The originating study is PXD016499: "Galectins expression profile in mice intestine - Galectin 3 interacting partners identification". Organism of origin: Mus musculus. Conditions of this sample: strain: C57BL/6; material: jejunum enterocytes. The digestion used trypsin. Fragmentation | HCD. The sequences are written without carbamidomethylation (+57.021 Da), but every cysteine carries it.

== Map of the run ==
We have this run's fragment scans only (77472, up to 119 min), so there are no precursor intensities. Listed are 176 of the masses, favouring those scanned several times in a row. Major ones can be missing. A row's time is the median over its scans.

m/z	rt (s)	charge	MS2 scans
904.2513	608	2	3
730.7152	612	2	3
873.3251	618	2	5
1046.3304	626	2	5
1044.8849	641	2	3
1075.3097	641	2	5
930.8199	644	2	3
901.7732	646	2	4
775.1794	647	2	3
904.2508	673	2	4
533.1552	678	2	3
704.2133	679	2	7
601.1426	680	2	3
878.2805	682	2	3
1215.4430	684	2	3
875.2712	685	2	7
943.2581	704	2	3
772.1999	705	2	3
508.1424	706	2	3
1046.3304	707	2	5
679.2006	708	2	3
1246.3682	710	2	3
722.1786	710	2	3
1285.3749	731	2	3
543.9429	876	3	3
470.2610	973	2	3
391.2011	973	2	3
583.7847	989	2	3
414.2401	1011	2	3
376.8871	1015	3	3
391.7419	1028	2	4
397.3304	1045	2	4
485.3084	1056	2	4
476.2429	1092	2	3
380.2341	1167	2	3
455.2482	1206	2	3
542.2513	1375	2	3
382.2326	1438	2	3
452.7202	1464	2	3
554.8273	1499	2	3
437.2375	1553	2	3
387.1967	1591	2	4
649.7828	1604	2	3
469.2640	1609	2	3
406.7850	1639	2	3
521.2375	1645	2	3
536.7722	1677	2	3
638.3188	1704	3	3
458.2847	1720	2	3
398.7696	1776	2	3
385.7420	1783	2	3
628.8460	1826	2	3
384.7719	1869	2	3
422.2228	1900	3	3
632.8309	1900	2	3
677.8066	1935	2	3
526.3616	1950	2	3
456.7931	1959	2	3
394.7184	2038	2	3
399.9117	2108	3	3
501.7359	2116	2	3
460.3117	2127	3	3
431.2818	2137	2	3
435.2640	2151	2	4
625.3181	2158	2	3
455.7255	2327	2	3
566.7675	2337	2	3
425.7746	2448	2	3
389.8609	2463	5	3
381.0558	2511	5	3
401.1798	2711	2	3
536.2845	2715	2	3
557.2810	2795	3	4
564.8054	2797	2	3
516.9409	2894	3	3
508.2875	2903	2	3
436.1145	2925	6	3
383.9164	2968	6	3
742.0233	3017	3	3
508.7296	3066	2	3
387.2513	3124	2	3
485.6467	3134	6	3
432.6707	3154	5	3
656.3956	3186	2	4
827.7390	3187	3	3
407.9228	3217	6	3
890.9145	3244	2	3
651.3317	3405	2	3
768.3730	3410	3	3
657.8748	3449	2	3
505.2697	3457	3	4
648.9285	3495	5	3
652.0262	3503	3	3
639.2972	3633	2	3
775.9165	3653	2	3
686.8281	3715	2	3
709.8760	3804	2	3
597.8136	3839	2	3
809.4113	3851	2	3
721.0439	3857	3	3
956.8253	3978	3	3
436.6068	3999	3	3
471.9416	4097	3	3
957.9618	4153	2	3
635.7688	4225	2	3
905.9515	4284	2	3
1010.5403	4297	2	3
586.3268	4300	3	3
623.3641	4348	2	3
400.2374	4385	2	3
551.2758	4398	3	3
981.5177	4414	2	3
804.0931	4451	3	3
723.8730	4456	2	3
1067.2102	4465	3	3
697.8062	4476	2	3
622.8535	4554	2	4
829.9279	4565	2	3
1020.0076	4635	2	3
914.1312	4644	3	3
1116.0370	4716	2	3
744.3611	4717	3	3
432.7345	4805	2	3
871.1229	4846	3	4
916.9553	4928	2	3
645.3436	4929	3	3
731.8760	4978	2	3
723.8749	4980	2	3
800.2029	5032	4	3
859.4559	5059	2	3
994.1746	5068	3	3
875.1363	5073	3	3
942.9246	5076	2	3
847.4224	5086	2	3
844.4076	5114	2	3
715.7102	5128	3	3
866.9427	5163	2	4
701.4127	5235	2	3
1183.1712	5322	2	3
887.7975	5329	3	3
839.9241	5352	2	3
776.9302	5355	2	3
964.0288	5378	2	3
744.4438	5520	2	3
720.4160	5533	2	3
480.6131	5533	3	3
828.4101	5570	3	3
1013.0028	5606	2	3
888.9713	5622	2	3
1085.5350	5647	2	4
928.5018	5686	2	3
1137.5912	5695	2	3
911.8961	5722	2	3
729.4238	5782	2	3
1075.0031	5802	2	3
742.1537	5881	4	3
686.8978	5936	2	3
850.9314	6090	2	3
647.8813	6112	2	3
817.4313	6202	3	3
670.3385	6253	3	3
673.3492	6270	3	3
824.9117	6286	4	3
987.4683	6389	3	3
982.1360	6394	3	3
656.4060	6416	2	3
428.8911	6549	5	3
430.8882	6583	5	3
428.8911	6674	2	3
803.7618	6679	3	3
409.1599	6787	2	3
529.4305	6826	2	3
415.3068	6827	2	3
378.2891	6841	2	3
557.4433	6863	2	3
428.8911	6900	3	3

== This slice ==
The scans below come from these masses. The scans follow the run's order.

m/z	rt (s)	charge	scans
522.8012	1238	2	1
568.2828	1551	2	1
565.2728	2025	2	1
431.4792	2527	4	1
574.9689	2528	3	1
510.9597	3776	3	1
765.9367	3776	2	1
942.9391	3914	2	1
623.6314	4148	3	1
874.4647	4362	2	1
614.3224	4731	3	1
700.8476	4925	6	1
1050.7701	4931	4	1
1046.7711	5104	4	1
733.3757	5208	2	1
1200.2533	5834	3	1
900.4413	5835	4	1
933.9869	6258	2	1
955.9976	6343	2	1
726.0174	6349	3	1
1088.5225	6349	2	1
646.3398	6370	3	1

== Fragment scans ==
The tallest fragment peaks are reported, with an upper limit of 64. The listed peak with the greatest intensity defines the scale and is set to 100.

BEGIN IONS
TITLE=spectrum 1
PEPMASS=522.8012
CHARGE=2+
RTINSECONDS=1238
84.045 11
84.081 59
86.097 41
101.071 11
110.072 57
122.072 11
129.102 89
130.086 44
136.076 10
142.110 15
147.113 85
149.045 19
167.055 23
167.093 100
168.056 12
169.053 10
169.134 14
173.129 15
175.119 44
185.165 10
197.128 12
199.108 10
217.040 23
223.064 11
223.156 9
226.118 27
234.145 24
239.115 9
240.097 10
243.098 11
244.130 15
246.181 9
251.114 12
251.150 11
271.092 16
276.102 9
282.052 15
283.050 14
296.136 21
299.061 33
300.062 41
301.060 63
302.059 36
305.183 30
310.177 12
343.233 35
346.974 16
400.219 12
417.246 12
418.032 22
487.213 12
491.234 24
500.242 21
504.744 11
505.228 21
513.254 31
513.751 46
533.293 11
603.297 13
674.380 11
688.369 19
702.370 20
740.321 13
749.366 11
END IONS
Peptide: SAGHHLVPVK
Confidence: 90%
Assignments:
* 129.10 = y1-18
* 147.11 = y1
* 84.08 = imm(K-17)
* 110.07 = imm(H)
* 130.09 = y1-17
* 86.10 = imm(L/I)
* 343.23 = y3
* 702.37 = b7
* 603.30 = b6
* 400.22 = b8^2
* 246.18 = y2

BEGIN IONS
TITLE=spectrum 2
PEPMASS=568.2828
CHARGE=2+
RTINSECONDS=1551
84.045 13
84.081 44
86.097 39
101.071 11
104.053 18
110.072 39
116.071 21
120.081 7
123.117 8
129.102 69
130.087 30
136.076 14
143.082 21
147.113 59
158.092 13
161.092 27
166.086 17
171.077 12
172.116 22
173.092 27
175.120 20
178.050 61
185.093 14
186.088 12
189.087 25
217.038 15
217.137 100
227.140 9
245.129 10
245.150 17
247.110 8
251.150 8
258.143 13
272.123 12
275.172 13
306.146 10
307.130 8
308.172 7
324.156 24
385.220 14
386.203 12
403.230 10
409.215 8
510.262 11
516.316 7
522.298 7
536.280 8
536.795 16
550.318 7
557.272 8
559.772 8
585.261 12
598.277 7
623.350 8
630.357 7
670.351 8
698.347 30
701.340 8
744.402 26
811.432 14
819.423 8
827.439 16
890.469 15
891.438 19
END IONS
Peptide: MIM[+15.9949]NNIQQK
Confidence: 99%
Assignments:
* 217.14 = a2
* 129.10 = y1-18
* 147.11 = y1
* 84.08 = imm(K-17)
* 86.10 = imm(L/I)
* 130.09 = y1-17
* 744.40 = y6
* 891.44 = y7
* 104.05 = imm(M)
* 827.44 = y7-64
* 385.22 = y3-18
* 275.17 = y2
* 258.14 = y2-17
* 84.05 = imm(Q-17)
* 386.20 = y3-17
* 101.07 = imm(Q)
* 245.13 = b2
* 403.23 = y3
* 559.77 = parent-17^2
* 630.36 = y5
* 516.32 = y4

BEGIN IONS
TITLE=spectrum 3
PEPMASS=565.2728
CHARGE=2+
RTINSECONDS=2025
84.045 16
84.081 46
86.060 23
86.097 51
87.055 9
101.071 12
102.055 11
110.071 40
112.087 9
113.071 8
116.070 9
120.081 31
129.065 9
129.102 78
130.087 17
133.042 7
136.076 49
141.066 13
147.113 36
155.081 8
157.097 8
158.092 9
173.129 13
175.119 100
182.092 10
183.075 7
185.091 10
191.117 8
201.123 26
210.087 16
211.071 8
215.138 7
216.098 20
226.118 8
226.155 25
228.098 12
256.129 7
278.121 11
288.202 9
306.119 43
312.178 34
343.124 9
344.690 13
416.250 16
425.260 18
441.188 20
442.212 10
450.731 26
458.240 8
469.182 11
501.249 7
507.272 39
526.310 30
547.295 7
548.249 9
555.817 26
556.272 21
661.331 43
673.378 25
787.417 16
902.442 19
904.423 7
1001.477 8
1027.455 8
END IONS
Peptide: [+42.0106]-ANDNFTIHR
Confidence: 85%
Not ruled out: other, probability 15%
Assignments:
* 175.12 = y1
* 86.10 = imm(L/I)
* 110.07 = imm(H)
* 312.18 = y2
* 120.08 = imm(F)
* 526.31 = y4
* 673.38 = y5
* 86.06 = a1
* 556.27 = parent-18^2
* 902.44 = y7
* 425.26 = y3
* 787.42 = y6
* 210.09 = b2-18
* 228.10 = b2
* 343.12 = b3
* 112.09 = imm(R-17)
* 87.06 = imm(N)
* 158.09 = y1-17
* 211.07 = b2-17

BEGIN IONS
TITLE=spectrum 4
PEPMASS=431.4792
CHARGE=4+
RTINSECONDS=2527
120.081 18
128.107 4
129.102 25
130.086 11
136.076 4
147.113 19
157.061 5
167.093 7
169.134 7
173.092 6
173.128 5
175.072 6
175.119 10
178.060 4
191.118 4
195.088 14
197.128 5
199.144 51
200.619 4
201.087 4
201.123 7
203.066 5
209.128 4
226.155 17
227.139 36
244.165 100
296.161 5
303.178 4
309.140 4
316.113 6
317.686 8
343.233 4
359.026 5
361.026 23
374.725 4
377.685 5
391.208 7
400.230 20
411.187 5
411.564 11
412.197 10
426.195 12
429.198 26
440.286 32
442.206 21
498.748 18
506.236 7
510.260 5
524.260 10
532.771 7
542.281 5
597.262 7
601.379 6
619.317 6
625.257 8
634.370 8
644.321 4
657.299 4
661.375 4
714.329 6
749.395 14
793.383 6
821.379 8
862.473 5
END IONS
Peptide: SRFPEHELIVDPQR
Confidence: 90%
Assignments:
* 442.21 = b7^2
* 400.23 = y3
* 120.08 = imm(F)
* 498.75 = b8^2
* 175.12 = y1
* 391.21 = b3
* 377.69 = b6^2
* 200.62 = y3^2
* 303.18 = y2

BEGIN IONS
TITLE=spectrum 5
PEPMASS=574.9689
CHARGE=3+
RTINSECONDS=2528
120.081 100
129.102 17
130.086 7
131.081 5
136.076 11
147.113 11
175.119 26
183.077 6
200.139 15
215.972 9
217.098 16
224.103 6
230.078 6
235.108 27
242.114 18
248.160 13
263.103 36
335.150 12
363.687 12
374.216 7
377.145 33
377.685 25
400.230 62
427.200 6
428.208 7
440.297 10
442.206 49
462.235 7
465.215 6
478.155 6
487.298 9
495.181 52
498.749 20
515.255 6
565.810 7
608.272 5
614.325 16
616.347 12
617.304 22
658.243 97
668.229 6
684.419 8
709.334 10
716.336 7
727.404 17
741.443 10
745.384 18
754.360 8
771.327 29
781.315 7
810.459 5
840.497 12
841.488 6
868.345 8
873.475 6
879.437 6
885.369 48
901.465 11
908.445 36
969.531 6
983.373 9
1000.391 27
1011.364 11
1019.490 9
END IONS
The same neutral mass as scan 4, in a different charge state and at about the same time. Recurring here: that scan's b6^2, b7^2, b8^2, y1 and y3.
Peptide: SRFPEHELIVDPQR
Confidence: 99%
Assignments:
* 120.08 = imm(F)
* 400.23 = y3
* 442.21 = b7^2
* 175.12 = y1
* 377.69 = b6^2
* 617.30 = b5
* 498.75 = b8^2
* 727.40 = y6
* 614.33 = y5
* 840.50 = y7
* 754.36 = b6
* 515.26 = y4
* 969.53 = y8
Another precursor seems to contribute: FDNLYCCR (2+), giving b2 263.10, y2 335.15, b3 377.15, y3 495.18, y4 658.24, y5 771.33, y6 885.37, y7 1000.39

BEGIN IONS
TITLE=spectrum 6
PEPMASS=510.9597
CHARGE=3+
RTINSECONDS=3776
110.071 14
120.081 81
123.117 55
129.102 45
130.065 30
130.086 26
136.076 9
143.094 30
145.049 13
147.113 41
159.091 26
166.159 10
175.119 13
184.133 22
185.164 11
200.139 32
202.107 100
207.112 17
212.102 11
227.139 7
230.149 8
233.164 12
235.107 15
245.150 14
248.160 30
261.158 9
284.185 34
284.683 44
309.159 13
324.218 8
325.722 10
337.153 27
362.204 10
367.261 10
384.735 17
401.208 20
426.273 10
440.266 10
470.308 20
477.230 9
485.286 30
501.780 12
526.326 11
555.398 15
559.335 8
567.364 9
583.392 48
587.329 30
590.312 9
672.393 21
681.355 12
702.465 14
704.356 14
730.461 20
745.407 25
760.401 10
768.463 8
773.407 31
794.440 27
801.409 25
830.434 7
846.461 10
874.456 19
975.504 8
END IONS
Peptide: RTLVLFPNIDAGSK
Confidence: 99%
Assignments:
* 120.08 = imm(F)
* 583.39 = b5
* 129.10 = y1-18
* 147.11 = y1
* 130.09 = y1-17
* 801.41 = y8
* 470.31 = b4
* 730.46 = b6
* 401.21 = y8^2
* 555.40 = a5
* 702.47 = a6
* 704.36 = y7
* 362.20 = y4
* 477.23 = y5
* 590.31 = y6

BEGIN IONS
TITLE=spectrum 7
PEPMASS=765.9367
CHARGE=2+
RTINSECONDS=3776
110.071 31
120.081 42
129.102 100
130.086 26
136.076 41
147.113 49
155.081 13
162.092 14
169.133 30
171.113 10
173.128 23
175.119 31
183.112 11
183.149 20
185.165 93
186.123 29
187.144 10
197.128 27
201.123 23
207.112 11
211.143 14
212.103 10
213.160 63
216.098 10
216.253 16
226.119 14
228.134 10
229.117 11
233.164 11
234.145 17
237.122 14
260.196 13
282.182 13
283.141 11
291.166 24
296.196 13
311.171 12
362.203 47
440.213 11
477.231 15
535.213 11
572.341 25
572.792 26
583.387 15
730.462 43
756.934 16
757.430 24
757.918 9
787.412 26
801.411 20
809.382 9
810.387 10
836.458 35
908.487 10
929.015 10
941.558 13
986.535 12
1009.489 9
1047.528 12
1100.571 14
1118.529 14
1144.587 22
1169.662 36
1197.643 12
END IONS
The same neutral mass as scan 6, in a different charge state and at about the same time. The peaks in common include scan 6's b5, b6, y1, y4, y5 and y8.
Peptide: RTLVLFPNIDAGSK
Confidence: 99%
Assignments:
* 129.10 = y1-18
* 147.11 = y1
* 362.20 = y4
* 730.46 = b6
* 120.08 = imm(F)
* 1169.66 = b10
* 130.09 = y1-17
* 291.17 = y3
* 757.43 = parent-18^2 13C
* 801.41 = y8
* 234.15 = y2
* 756.93 = parent-18^2
* 583.39 = b5
* 477.23 = y5
* 941.56 = b8
* 440.21 = internal PNID
* 216.10 = internal AGS
Another precursor seems to contribute: VPVNWSQVNKPPYPALGGNMK (3+), giving b2 197.13, b3 296.20, y8 787.41, y10 1047.53, y11 1144.59

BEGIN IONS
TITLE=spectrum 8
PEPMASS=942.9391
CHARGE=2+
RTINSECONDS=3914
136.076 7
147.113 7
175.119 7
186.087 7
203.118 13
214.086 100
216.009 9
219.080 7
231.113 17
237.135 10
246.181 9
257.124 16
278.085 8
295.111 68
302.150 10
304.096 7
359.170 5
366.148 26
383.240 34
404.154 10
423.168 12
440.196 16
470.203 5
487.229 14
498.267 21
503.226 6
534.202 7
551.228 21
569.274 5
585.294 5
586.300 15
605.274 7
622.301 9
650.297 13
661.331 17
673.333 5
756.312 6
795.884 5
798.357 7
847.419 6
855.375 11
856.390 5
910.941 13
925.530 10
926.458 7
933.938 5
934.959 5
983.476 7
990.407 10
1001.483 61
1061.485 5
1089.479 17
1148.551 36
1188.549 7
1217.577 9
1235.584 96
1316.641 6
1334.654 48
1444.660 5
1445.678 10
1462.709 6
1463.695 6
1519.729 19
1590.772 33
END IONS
Peptide: FM[+15.9949]AGQVSFGPWYDHVK
Confidence: 99%
Assignments:
* 1235.58 = y10
* 295.11 = b2
* 1001.48 = y8
* 1334.65 = y11
* 1148.55 = y9
* 383.24 = y3
* 1590.77 = y14
* 366.15 = b3
* 551.23 = b5
* 498.27 = y4
* 1519.73 = y13
* 231.11 = b2-64
* 661.33 = y5
* 257.12 = internal AGQ
* 586.30 = b6-64
* 487.23 = b5-64
* 650.30 = b6
* 910.94 = parent-64^2
* 423.17 = b4
* 237.14 = internal HV
* 302.15 = b3-64
* 1445.68 = y12-17
* 1217.58 = y10-18
* 246.18 = y2
* 622.30 = a6
* 534.20 = b5-17
* 147.11 = y1
* 186.09 = internal GQ
* 983.48 = y8-18
* 798.36 = internal PWYDHV
* 219.08 = internal M[+15.9949]A
* 136.08 = imm(Y)
* 926.46 = y7-18
* 1462.71 = y12
* 1316.64 = y11-18
* 933.94 = parent-18^2
* 795.88 = y14^2
* 359.17 = b4-64
* 673.33 = b7-64

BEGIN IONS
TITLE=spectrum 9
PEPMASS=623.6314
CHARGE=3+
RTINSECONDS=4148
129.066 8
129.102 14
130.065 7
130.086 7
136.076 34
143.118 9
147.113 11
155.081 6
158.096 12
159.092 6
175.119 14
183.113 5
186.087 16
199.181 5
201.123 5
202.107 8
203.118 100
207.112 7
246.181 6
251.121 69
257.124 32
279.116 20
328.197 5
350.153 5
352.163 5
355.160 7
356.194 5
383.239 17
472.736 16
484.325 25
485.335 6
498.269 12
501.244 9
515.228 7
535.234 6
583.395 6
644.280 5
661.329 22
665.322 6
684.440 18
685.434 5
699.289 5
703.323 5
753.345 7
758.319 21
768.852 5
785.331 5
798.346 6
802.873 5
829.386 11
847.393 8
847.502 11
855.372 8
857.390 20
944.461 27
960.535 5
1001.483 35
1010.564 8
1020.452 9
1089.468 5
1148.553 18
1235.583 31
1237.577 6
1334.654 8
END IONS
Relative to scan 8, the neutral mass is about 15.99 Da lighter. Recurring here: scan 8's y2, y3, y4, y5, y8, y9, y10 and y11. Moved by the same mass: scan 8's b2 to 279.12, b3 to 350.15, b5 to 535.23.
Peptide: FMAGQVSFGPWYDHVK
Confidence: 99%
Assignments:
* 251.12 = a2
* 1001.48 = y8
* 136.08 = imm(Y)
* 257.12 = internal AGQ
* 1235.58 = y10
* 944.46 = y7
* 661.33 = y5
* 279.12 = b2
* 1148.55 = y9
* 383.24 = y3
* 472.74 = y7^2
* 186.09 = internal GQ
* 129.10 = y1-18
* 498.27 = y4
* 147.11 = y1
* 501.24 = y8^2
* 1334.65 = y11
* 129.07 = internal AG
* 130.09 = y1-17
* 515.23 = internal YDHV
* 535.23 = b5
* 159.09 = imm(W)
* 246.18 = y2
* 155.08 = internal GP
* 352.16 = internal DHV
* 703.32 = b7-18
* 356.19 = internal AGQV
* 350.15 = b3
* 699.29 = internal PWYDH
Another precursor seems to contribute: RGWDENVYYTVPLVR (3+), giving y1 175.12, y4 484.33, y5 583.40, b5 644.28, y6 684.44, b6 758.32, y7 847.50, b7 857.39, y8 1010.56, b8 1020.45

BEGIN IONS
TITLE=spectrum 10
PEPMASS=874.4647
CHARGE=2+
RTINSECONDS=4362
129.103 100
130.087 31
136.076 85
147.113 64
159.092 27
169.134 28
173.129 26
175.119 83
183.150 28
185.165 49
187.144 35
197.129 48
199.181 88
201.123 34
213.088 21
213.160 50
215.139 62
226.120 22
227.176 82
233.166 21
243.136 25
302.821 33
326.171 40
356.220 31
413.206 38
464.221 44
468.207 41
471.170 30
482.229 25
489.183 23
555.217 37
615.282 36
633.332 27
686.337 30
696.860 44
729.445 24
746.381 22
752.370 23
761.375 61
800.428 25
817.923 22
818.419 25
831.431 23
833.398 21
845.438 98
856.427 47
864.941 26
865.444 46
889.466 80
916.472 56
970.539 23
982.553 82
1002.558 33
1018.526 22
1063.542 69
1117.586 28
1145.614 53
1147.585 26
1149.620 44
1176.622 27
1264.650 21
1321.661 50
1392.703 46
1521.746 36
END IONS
Peptide: LLEAGDFICQALNRK
Confidence: 99%
Assignments:
* 129.10 = y1-18
* 199.18 = a2
* 227.18 = b2
* 889.47 = y7
* 147.11 = y1
* 761.38 = y13^2
* 1321.66 = y11
* 865.44 = parent-18^2
* 1392.70 = y12
* 1149.62 = y9
* 696.86 = y12^2
* 1521.75 = y13
* 1002.56 = y8
* 356.22 = b3
* 130.09 = y1-17
* 818.42 = y14^2 13C
* 729.45 = y6
* 752.37 = y13-18^2
* 817.92 = y14^2
* 746.38 = b7
* 1264.65 = y10

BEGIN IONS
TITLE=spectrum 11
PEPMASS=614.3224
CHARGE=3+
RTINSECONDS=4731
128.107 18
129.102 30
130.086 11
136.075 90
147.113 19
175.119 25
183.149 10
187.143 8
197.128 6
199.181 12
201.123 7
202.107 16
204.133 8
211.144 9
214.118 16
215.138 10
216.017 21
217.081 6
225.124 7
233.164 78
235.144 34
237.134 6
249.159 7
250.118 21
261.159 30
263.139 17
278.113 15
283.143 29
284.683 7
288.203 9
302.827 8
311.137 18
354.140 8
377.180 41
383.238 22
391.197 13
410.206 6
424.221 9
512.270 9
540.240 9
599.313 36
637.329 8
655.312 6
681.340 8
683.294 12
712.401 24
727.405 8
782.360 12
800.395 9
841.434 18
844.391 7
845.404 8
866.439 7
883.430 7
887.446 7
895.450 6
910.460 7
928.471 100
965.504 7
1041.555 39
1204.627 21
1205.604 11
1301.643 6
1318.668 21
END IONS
Peptide: IFYVNYLSELSEHVK
Confidence: 99%
Assignments:
* 928.47 = y8
* 136.08 = imm(Y)
* 233.16 = a2
* 377.18 = internal YVN
* 1041.56 = y9
* 599.31 = y5
* 235.14 = internal YV-28
* 261.16 = b2
* 129.10 = y1-18
* 283.14 = internal FY-28
* 712.40 = y6
* 383.24 = y3
* 250.12 = internal NY-28
* 1318.67 = y11
* 1204.63 = y10
* 147.11 = y1
* 841.43 = y7
* 311.14 = internal FY
* 263.14 = internal YV
* 214.12 = internal VN
* 278.11 = internal NY
* 391.20 = internal NYL
* 130.09 = y1-17
* 800.40 = b6
* 512.27 = y9-18^2
* 424.22 = b3
* 540.24 = internal YVNY
* 637.33 = b5
* 354.14 = internal SEH
* 910.46 = y8-18
* 201.12 = internal LS
* 237.13 = internal HV
* 410.21 = internal FYV
* 1301.64 = y11-17
* 217.08 = internal SE

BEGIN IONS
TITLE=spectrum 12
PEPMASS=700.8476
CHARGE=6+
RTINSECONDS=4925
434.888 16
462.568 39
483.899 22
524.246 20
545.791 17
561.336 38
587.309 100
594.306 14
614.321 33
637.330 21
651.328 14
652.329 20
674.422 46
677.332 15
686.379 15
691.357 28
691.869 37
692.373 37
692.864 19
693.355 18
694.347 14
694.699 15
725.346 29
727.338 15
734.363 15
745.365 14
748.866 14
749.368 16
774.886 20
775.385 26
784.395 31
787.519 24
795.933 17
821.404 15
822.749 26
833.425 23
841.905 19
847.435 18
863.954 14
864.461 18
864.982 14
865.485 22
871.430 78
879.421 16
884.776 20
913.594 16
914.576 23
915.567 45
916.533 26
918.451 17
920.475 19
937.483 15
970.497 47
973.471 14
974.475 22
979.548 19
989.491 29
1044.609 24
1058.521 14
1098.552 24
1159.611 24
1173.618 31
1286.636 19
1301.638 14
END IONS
Peptide: RNPQTHLKDPDM[+15.9949]VWDFWSLRPESLHQVSFLFSDR
Confidence: 90%
Assignments:
* 871.43 = y7
* 970.50 = y8
* 784.40 = y6
* 725.35 = b12^2
* 775.39 = b13^2 13C
* 822.75 = y20^3
* 1098.55 = y9
* 483.90 = b12^3
* 637.33 = y5
* 884.78 = y21^3
* 774.89 = b13^2
* 524.25 = y4
* 545.79 = b9^2
* 434.89 = b11^3
* 879.42 = b21^3
* 734.36 = b6

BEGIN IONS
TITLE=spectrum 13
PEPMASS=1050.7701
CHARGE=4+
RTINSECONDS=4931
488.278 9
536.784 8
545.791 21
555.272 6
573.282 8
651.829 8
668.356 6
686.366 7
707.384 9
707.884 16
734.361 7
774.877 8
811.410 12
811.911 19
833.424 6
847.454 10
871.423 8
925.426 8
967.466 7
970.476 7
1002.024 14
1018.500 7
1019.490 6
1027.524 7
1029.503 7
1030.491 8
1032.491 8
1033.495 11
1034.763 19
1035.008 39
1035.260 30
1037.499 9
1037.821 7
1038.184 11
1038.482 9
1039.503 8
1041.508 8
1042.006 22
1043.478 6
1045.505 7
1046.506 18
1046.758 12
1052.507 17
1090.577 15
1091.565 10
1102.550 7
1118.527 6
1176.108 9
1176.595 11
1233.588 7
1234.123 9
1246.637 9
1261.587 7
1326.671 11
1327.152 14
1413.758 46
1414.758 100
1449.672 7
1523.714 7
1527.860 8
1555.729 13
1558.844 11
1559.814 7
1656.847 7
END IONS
The same neutral mass as scan 12, in a different charge state and at about the same time. The peaks in common include scan 12's b6, b9^2, b13^2, y7 and y8.
Peptide: RNPQTHLKDPDM[+15.9949]VWDFWSLRPESLHQVSFLFSDR
Confidence: 90%
Assignments:
* 1035.01 = parent-64^4 13C
* 1035.26 = parent-64^4 13C2
* 545.79 = b9^2
* 1034.76 = parent-64^4
* 1046.51 = parent-17^4
* 1090.58 = b9
* 1555.73 = y25^2
* 1046.76 = parent-17^4 13C
* 1326.67 = y21^2
* 847.45 = b7
* 1037.50 = y25^3
* 488.28 = b8^2
* 1176.11 = y19^2
* 536.78 = b9-18^2
* 871.42 = y7
* 651.83 = b11^2
* 774.88 = b13^2
* 925.43 = b15^2
* 1233.59 = y20^2
* 1261.59 = b20-17^2
* 970.48 = y8
* 1102.55 = y18^2
* 734.36 = b6
* 1449.67 = b12
* 1118.53 = y27^3

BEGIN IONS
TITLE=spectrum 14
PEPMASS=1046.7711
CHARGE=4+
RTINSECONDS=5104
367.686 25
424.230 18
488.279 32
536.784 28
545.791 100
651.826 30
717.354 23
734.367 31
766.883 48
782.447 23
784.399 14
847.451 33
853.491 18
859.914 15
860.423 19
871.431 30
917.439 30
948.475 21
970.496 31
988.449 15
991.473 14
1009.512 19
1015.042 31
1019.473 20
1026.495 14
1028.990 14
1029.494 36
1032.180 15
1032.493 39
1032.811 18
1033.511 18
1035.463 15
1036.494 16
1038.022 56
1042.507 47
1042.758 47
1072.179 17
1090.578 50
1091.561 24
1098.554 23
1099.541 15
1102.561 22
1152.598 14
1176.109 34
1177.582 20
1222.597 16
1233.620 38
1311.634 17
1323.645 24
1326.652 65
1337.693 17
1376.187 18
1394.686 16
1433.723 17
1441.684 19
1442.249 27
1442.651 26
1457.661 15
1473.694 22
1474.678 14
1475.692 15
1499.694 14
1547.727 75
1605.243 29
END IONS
Against scan 12, the neutral mass is about 15.99 Da lighter. Shared peaks include that scan's b6, b9^2, y6, y7, y8 and y9. Moved by the same mass, divided by the ion's charge: that scan's b12^2 to 717.35, b13^2 to 766.88.
Peptide: RNPQTHLKDPDMVWDFWSLRPESLHQVSFLFSDR
Confidence: 90%
Assignments:
* 545.79 = b9^2
* 1547.73 = y25^2
* 1326.65 = y21^2
* 1090.58 = b9
* 766.88 = b13^2
* 1042.76 = parent-17^4 13C
* 1042.51 = parent-17^4
* 1233.62 = y20^2
* 1029.49 = b25^3
* 1176.11 = y19^2
* 847.45 = b7
* 488.28 = b8^2
* 734.37 = b6
* 970.50 = y8
* 651.83 = b11^2
* 871.43 = y7
* 917.44 = b15^2
* 1605.24 = y26^2
* 536.78 = b9-18^2
* 367.69 = b6^2
* 1098.55 = y9
* 717.35 = b12^2
* 1102.56 = y18^2
* 1009.51 = y17^2
* 860.42 = b14^2 13C
* 1441.68 = y23^2
* 424.23 = b7^2
* 1376.19 = y22^2
* 1072.18 = b26^3
* 1433.72 = b12
* 859.91 = b14^2
* 1032.18 = y25^3
* 784.40 = y6

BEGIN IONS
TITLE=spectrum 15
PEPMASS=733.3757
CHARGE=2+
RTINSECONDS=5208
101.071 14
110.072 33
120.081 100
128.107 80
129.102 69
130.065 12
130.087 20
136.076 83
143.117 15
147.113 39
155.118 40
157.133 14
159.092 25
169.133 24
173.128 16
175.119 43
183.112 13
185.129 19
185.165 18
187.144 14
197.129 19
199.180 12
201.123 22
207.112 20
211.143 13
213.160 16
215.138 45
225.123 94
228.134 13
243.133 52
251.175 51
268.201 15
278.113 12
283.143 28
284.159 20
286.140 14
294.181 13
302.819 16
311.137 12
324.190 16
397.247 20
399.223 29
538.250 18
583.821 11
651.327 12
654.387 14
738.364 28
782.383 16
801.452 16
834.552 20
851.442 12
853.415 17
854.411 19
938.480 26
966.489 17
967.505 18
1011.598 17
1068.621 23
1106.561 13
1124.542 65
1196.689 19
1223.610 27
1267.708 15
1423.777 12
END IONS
Peptide: [+42.0106]-LSVGESISLDEFK
Confidence: 85%
Not ruled out: other, probability 15%
Assignments:
* 120.08 = imm(F)
* 225.12 = b2-18
* 128.11 = a1
* 129.10 = y1-18
* 1124.54 = y10
* 243.13 = b2
* 215.14 = a2
* 147.11 = y1
* 399.22 = b4
* 738.36 = y6
* 1223.61 = y11
* 938.48 = y8
* 201.12 = internal SI
* 130.09 = y1-17
* 538.25 = y4
* 173.13 = internal SI-28
* 324.19 = b3-18
* 286.14 = internal VGE
* 294.18 = y2
* 183.11 = internal SI-18
* 651.33 = y5
* 851.44 = y7

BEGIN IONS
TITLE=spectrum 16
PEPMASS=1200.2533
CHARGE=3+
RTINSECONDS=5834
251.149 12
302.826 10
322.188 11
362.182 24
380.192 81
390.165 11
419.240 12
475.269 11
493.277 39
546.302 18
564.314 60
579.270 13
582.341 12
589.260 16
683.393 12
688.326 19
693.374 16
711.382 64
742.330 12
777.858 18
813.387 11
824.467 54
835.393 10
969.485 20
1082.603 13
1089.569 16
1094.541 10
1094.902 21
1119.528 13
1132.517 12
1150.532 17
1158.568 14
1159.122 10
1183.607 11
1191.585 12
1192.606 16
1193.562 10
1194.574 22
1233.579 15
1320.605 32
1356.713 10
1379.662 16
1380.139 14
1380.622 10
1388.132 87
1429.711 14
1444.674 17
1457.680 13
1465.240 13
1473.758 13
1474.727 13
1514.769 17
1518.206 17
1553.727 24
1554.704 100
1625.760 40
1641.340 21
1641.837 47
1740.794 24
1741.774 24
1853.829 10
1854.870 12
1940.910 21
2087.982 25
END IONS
Peptide: EIHLAFLPYEAQVFSLDAPHSTYNLYCPFR
Confidence: 99%
Assignments:
* 1554.70 = y12
* 1388.13 = y23^2
* 380.19 = b3
* 711.38 = b6
* 564.31 = b5
* 824.47 = b7
* 1641.84 = b14-17
* 1625.76 = y13
* 493.28 = b4
* 1320.61 = y10
* 2087.98 = y17
* 1740.79 = y14
* 1553.73 = y26^2
* 362.18 = b3-18
* 1194.57 = parent-17^3
* 1940.91 = y16
* 688.33 = internal PYEAQV
* 546.30 = b5-18
* 777.86 = y12^2
* 1444.67 = y24^2
* 1518.21 = y25^2
* 589.26 = internal PYEAQ
* 693.37 = b6-18
* 1233.58 = y9
* 1457.68 = y11
* 579.27 = y4
* 251.15 = internal IH
* 419.24 = y3
* 742.33 = y5
* 1132.52 = y8
* 475.27 = b4-18
* 390.17 = internal PYE
* 813.39 = y13^2
* 1183.61 = b21^2
* 322.19 = y2
* 1853.83 = y15
* 1193.56 = y20^2

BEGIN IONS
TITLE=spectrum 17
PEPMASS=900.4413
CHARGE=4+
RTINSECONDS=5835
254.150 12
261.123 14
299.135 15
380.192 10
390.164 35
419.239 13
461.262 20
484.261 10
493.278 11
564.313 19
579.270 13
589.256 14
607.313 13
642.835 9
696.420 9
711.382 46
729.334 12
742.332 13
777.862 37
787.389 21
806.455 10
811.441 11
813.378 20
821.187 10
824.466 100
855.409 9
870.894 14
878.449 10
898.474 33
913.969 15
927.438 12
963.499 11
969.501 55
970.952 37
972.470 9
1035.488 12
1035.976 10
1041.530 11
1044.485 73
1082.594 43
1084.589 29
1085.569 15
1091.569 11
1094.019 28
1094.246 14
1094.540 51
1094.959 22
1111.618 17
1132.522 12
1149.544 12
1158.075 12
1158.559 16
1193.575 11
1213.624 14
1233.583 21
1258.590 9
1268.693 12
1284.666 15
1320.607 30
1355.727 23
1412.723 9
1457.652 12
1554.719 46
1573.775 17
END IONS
Same neutral mass as scan 16, in a different charge state and at about the same time. The peaks in common include that scan's y8, y9, y10, y11, y12, y12^2, y13^2 and y20^2.
Peptide: EIHLAFLPYEAQVFSLDAPHSTYNLYCPFR
Confidence: 95%
Assignments:
* 824.47 = b7
* 1044.49 = y17^2
* 711.38 = b6
* 1554.72 = y12
* 970.95 = y16^2
* 777.86 = y12^2
* 390.16 = internal PYE
* 1320.61 = y10
* 1084.59 = b9
* 1094.02 = y18^2
* 1233.58 = y9
* 813.38 = y13^2
* 461.26 = b8^2
* 564.31 = b5
* 1284.67 = b11
* 261.12 = internal PY
* 1213.62 = b10
* 870.89 = y14^2
* 579.27 = y4
* 607.31 = b10^2
* 419.24 = y3
* 742.33 = y5
* 1132.52 = y8
* 729.33 = y11^2
* 1149.54 = y19-17^2
* 1457.65 = y11
* 1035.49 = y17-18^2
* 927.44 = y15^2
* 493.28 = b4
* 1193.58 = y20^2
* 1035.98 = y17-17^2
* 806.46 = b7-18
* 380.19 = b3
* 642.84 = b11^2
* 855.41 = y6
* 1412.72 = b12

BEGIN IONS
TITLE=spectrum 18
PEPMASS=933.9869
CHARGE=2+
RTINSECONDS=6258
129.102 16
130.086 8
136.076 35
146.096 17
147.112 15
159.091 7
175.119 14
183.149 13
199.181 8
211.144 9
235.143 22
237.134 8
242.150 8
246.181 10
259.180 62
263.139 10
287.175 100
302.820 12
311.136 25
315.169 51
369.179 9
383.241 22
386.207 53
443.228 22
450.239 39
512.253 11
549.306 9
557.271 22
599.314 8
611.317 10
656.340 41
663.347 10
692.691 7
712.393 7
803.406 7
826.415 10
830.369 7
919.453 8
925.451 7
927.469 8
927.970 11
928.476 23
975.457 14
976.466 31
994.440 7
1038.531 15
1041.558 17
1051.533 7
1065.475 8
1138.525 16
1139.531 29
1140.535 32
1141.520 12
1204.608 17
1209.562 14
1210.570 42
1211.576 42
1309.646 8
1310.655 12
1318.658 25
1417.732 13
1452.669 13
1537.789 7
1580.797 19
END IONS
Against scan 11, this peptide measures about 26.01 Da heavier. Recurring here: that scan's y1, y3, y5, y6, y8, y9, y10 and y11. Shifted by that mass: that scan's b2 to 287.18, b3 to 450.24, b5 to 663.35, b6 to 826.42.
Peptide: [+26.0157]-IFYVNYLSELSEHVK
Confidence: 85%
Not ruled out: other, probability 15%
Assignments:
* 287.18 = b2
* 259.18 = a2
* 450.24 = b3
* 136.08 = imm(Y)
* 1318.66 = y11
* 928.48 = y8
* 383.24 = y3
* 1580.80 = y13
* 1041.56 = y9
* 1204.61 = y10
* 129.10 = y1-18
* 147.11 = y1
* 1417.73 = y12
* 826.42 = b6
* 663.35 = b5
* 246.18 = y2
* 549.31 = b4
* 130.09 = y1-17
* 599.31 = y5
* 712.39 = y6

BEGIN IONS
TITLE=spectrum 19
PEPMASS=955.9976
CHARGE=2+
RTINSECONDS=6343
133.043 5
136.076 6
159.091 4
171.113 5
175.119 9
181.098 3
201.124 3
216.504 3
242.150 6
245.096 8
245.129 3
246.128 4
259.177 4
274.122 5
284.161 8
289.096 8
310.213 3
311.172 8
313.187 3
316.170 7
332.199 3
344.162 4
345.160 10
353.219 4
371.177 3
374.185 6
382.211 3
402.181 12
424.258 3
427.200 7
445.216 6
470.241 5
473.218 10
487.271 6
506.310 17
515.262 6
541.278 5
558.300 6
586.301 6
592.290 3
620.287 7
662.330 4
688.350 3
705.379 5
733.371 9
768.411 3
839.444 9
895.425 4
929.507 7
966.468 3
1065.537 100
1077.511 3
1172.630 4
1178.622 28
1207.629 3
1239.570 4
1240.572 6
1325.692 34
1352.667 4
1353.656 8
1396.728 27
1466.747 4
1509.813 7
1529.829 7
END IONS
Peptide: LGACLAFLPEAFDFIAR
Confidence: 99%
Assignments:
* 1065.54 = y9
* 1325.69 = y11
* 1178.62 = y10
* 1396.73 = y12
* 506.31 = y4
* 402.18 = b4
* 345.16 = internal ACL
* 839.44 = y7
* 175.12 = y1
* 733.37 = b7
* 289.10 = internal GAC
* 1509.81 = y13
* 487.27 = a5
* 586.30 = b6
* 242.15 = b3
* 374.19 = a4
* 515.26 = b5
* 705.38 = a7
* 133.04 = imm(C(cam))
* 171.11 = b2
* 274.12 = internal CL
* 246.13 = internal CL-28
* 332.20 = internal LAF
* 768.41 = y6

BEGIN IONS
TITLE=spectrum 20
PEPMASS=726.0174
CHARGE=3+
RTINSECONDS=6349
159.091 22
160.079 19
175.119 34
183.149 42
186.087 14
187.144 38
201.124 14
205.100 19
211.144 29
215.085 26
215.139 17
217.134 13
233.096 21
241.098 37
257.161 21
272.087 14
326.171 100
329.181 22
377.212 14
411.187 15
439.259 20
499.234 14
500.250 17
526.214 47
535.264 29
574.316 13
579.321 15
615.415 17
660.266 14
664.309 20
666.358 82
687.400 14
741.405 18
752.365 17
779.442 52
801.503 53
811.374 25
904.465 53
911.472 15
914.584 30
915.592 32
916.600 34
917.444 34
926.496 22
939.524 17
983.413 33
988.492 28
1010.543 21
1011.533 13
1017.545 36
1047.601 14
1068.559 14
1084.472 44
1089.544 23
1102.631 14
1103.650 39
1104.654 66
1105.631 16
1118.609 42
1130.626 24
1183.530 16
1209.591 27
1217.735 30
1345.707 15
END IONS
Peptide: TLQDFFLQVTGDFESICR
Confidence: 99%
Assignments:
* 326.17 = b3-17
* 1084.47 = y9
* 187.14 = a2
* 175.12 = y1
* 917.44 = y15^2
* 983.41 = y8
* 535.26 = y4
* 811.37 = y6
* 329.18 = internal QVT
* 664.31 = y5
* 215.14 = b2
* 752.37 = b6
* 1183.53 = y10
Another precursor seems to contribute: GAGVTLNVLEMTADDLENALK (3+), giving b3 186.09, y5 574.32, y6 687.40, y9 988.49, y10 1089.54

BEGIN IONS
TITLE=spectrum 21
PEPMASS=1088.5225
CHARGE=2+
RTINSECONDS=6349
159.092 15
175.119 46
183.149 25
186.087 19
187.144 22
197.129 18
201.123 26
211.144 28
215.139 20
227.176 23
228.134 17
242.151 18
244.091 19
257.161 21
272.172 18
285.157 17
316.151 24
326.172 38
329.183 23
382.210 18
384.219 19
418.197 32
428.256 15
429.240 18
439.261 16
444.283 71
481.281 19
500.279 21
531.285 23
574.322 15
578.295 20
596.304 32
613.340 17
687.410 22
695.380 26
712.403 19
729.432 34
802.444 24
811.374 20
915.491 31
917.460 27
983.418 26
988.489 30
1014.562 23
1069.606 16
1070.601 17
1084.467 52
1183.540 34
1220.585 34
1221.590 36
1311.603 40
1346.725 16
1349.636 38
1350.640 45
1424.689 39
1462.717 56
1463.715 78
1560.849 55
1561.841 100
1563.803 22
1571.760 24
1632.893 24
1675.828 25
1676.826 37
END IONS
The same neutral mass as scan 20, in a different charge state and at about the same time. Recurring here: that scan's b2, y1, y6, y8, y9 and y10.
Peptide: TLQDFFLQVTGDFESICR
Confidence: 99%
Assignments:
* 1084.47 = y9
* 175.12 = y1
* 1311.60 = y11
* 1424.69 = y12
* 326.17 = b3-17
* 1183.54 = y10
* 983.42 = y8
* 1571.76 = y13
* 329.18 = internal QVT
* 187.14 = a2
* 811.37 = y6
* 215.14 = b2
* 197.13 = b2-18
Another precursor seems to contribute: GAGVTLNVLEMTADDLENALK (2+), giving b3 186.09, b4 285.16, y5 574.32, b8 712.40, y8 917.46, y9 988.49, y11 1220.59, y13 1462.72, y15 1675.83

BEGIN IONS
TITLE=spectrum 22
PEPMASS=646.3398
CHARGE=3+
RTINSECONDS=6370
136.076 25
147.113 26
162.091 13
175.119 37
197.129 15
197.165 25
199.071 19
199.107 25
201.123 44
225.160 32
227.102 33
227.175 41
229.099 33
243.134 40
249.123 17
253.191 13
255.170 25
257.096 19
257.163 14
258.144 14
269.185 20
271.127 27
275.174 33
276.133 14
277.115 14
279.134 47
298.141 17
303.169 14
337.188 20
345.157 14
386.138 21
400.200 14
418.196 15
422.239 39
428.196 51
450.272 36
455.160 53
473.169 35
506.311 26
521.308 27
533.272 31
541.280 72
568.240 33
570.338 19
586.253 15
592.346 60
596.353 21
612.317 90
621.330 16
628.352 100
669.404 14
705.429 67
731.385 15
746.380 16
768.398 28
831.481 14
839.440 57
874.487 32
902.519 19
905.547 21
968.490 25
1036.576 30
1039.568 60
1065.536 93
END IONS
Compared with scan 19, the neutral mass is about 26.02 Da heavier. The peaks in common include that scan's y1, y4, y6, y7 and y9. Moved by the same mass: scan 19's b2 to 197.13, b4 to 428.20, b5 to 541.28, b6 to 612.32.
Peptide: [+26.0157]-LGACLAFLPEAFDFIAR
Confidence: 90%
Assignments:
* 1065.54 = y9
* 612.32 = b6
* 541.28 = b5
* 839.44 = y7
* 428.20 = b4
* 175.12 = y1
* 533.27 = y9^2
* 768.40 = y6
* 506.31 = y4
* 968.49 = y8
* 298.14 = internal PEA
* 621.33 = y5
* 197.13 = b2
* 345.16 = internal ACL
* 400.20 = a4

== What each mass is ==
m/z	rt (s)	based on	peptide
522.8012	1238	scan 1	SAGHHLVPVK
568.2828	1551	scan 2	MIM[+15.9949]NNIQQK
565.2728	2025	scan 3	[+42.0106]-ANDNFTIHR
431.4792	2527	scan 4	SRFPEHELIVDPQR
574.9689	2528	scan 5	SRFPEHELIVDPQR
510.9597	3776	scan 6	RTLVLFPNIDAGSK
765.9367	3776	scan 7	RTLVLFPNIDAGSK
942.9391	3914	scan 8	FM[+15.9949]AGQVSFGPWYDHVK
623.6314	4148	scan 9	FMAGQVSFGPWYDHVK
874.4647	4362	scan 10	LLEAGDFICQALNRK
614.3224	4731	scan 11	IFYVNYLSELSEHVK
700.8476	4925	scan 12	RNPQTHLKDPDM[+15.9949]VWDFWSLRPESLHQVSFLFSDR
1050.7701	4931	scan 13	RNPQTHLKDPDM[+15.9949]VWDFWSLRPESLHQVSFLFSDR
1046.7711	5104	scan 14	RNPQTHLKDPDMVWDFWSLRPESLHQVSFLFSDR
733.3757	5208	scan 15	[+42.0106]-LSVGESISLDEFK
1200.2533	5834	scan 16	EIHLAFLPYEAQVFSLDAPHSTYNLYCPFR
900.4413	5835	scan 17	EIHLAFLPYEAQVFSLDAPHSTYNLYCPFR
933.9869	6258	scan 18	[+26.0157]-IFYVNYLSELSEHVK
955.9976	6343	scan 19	LGACLAFLPEAFDFIAR
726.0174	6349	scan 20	TLQDFFLQVTGDFESICR
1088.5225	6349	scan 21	TLQDFFLQVTGDFESICR
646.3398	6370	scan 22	[+26.0157]-LGACLAFLPEAFDFIAR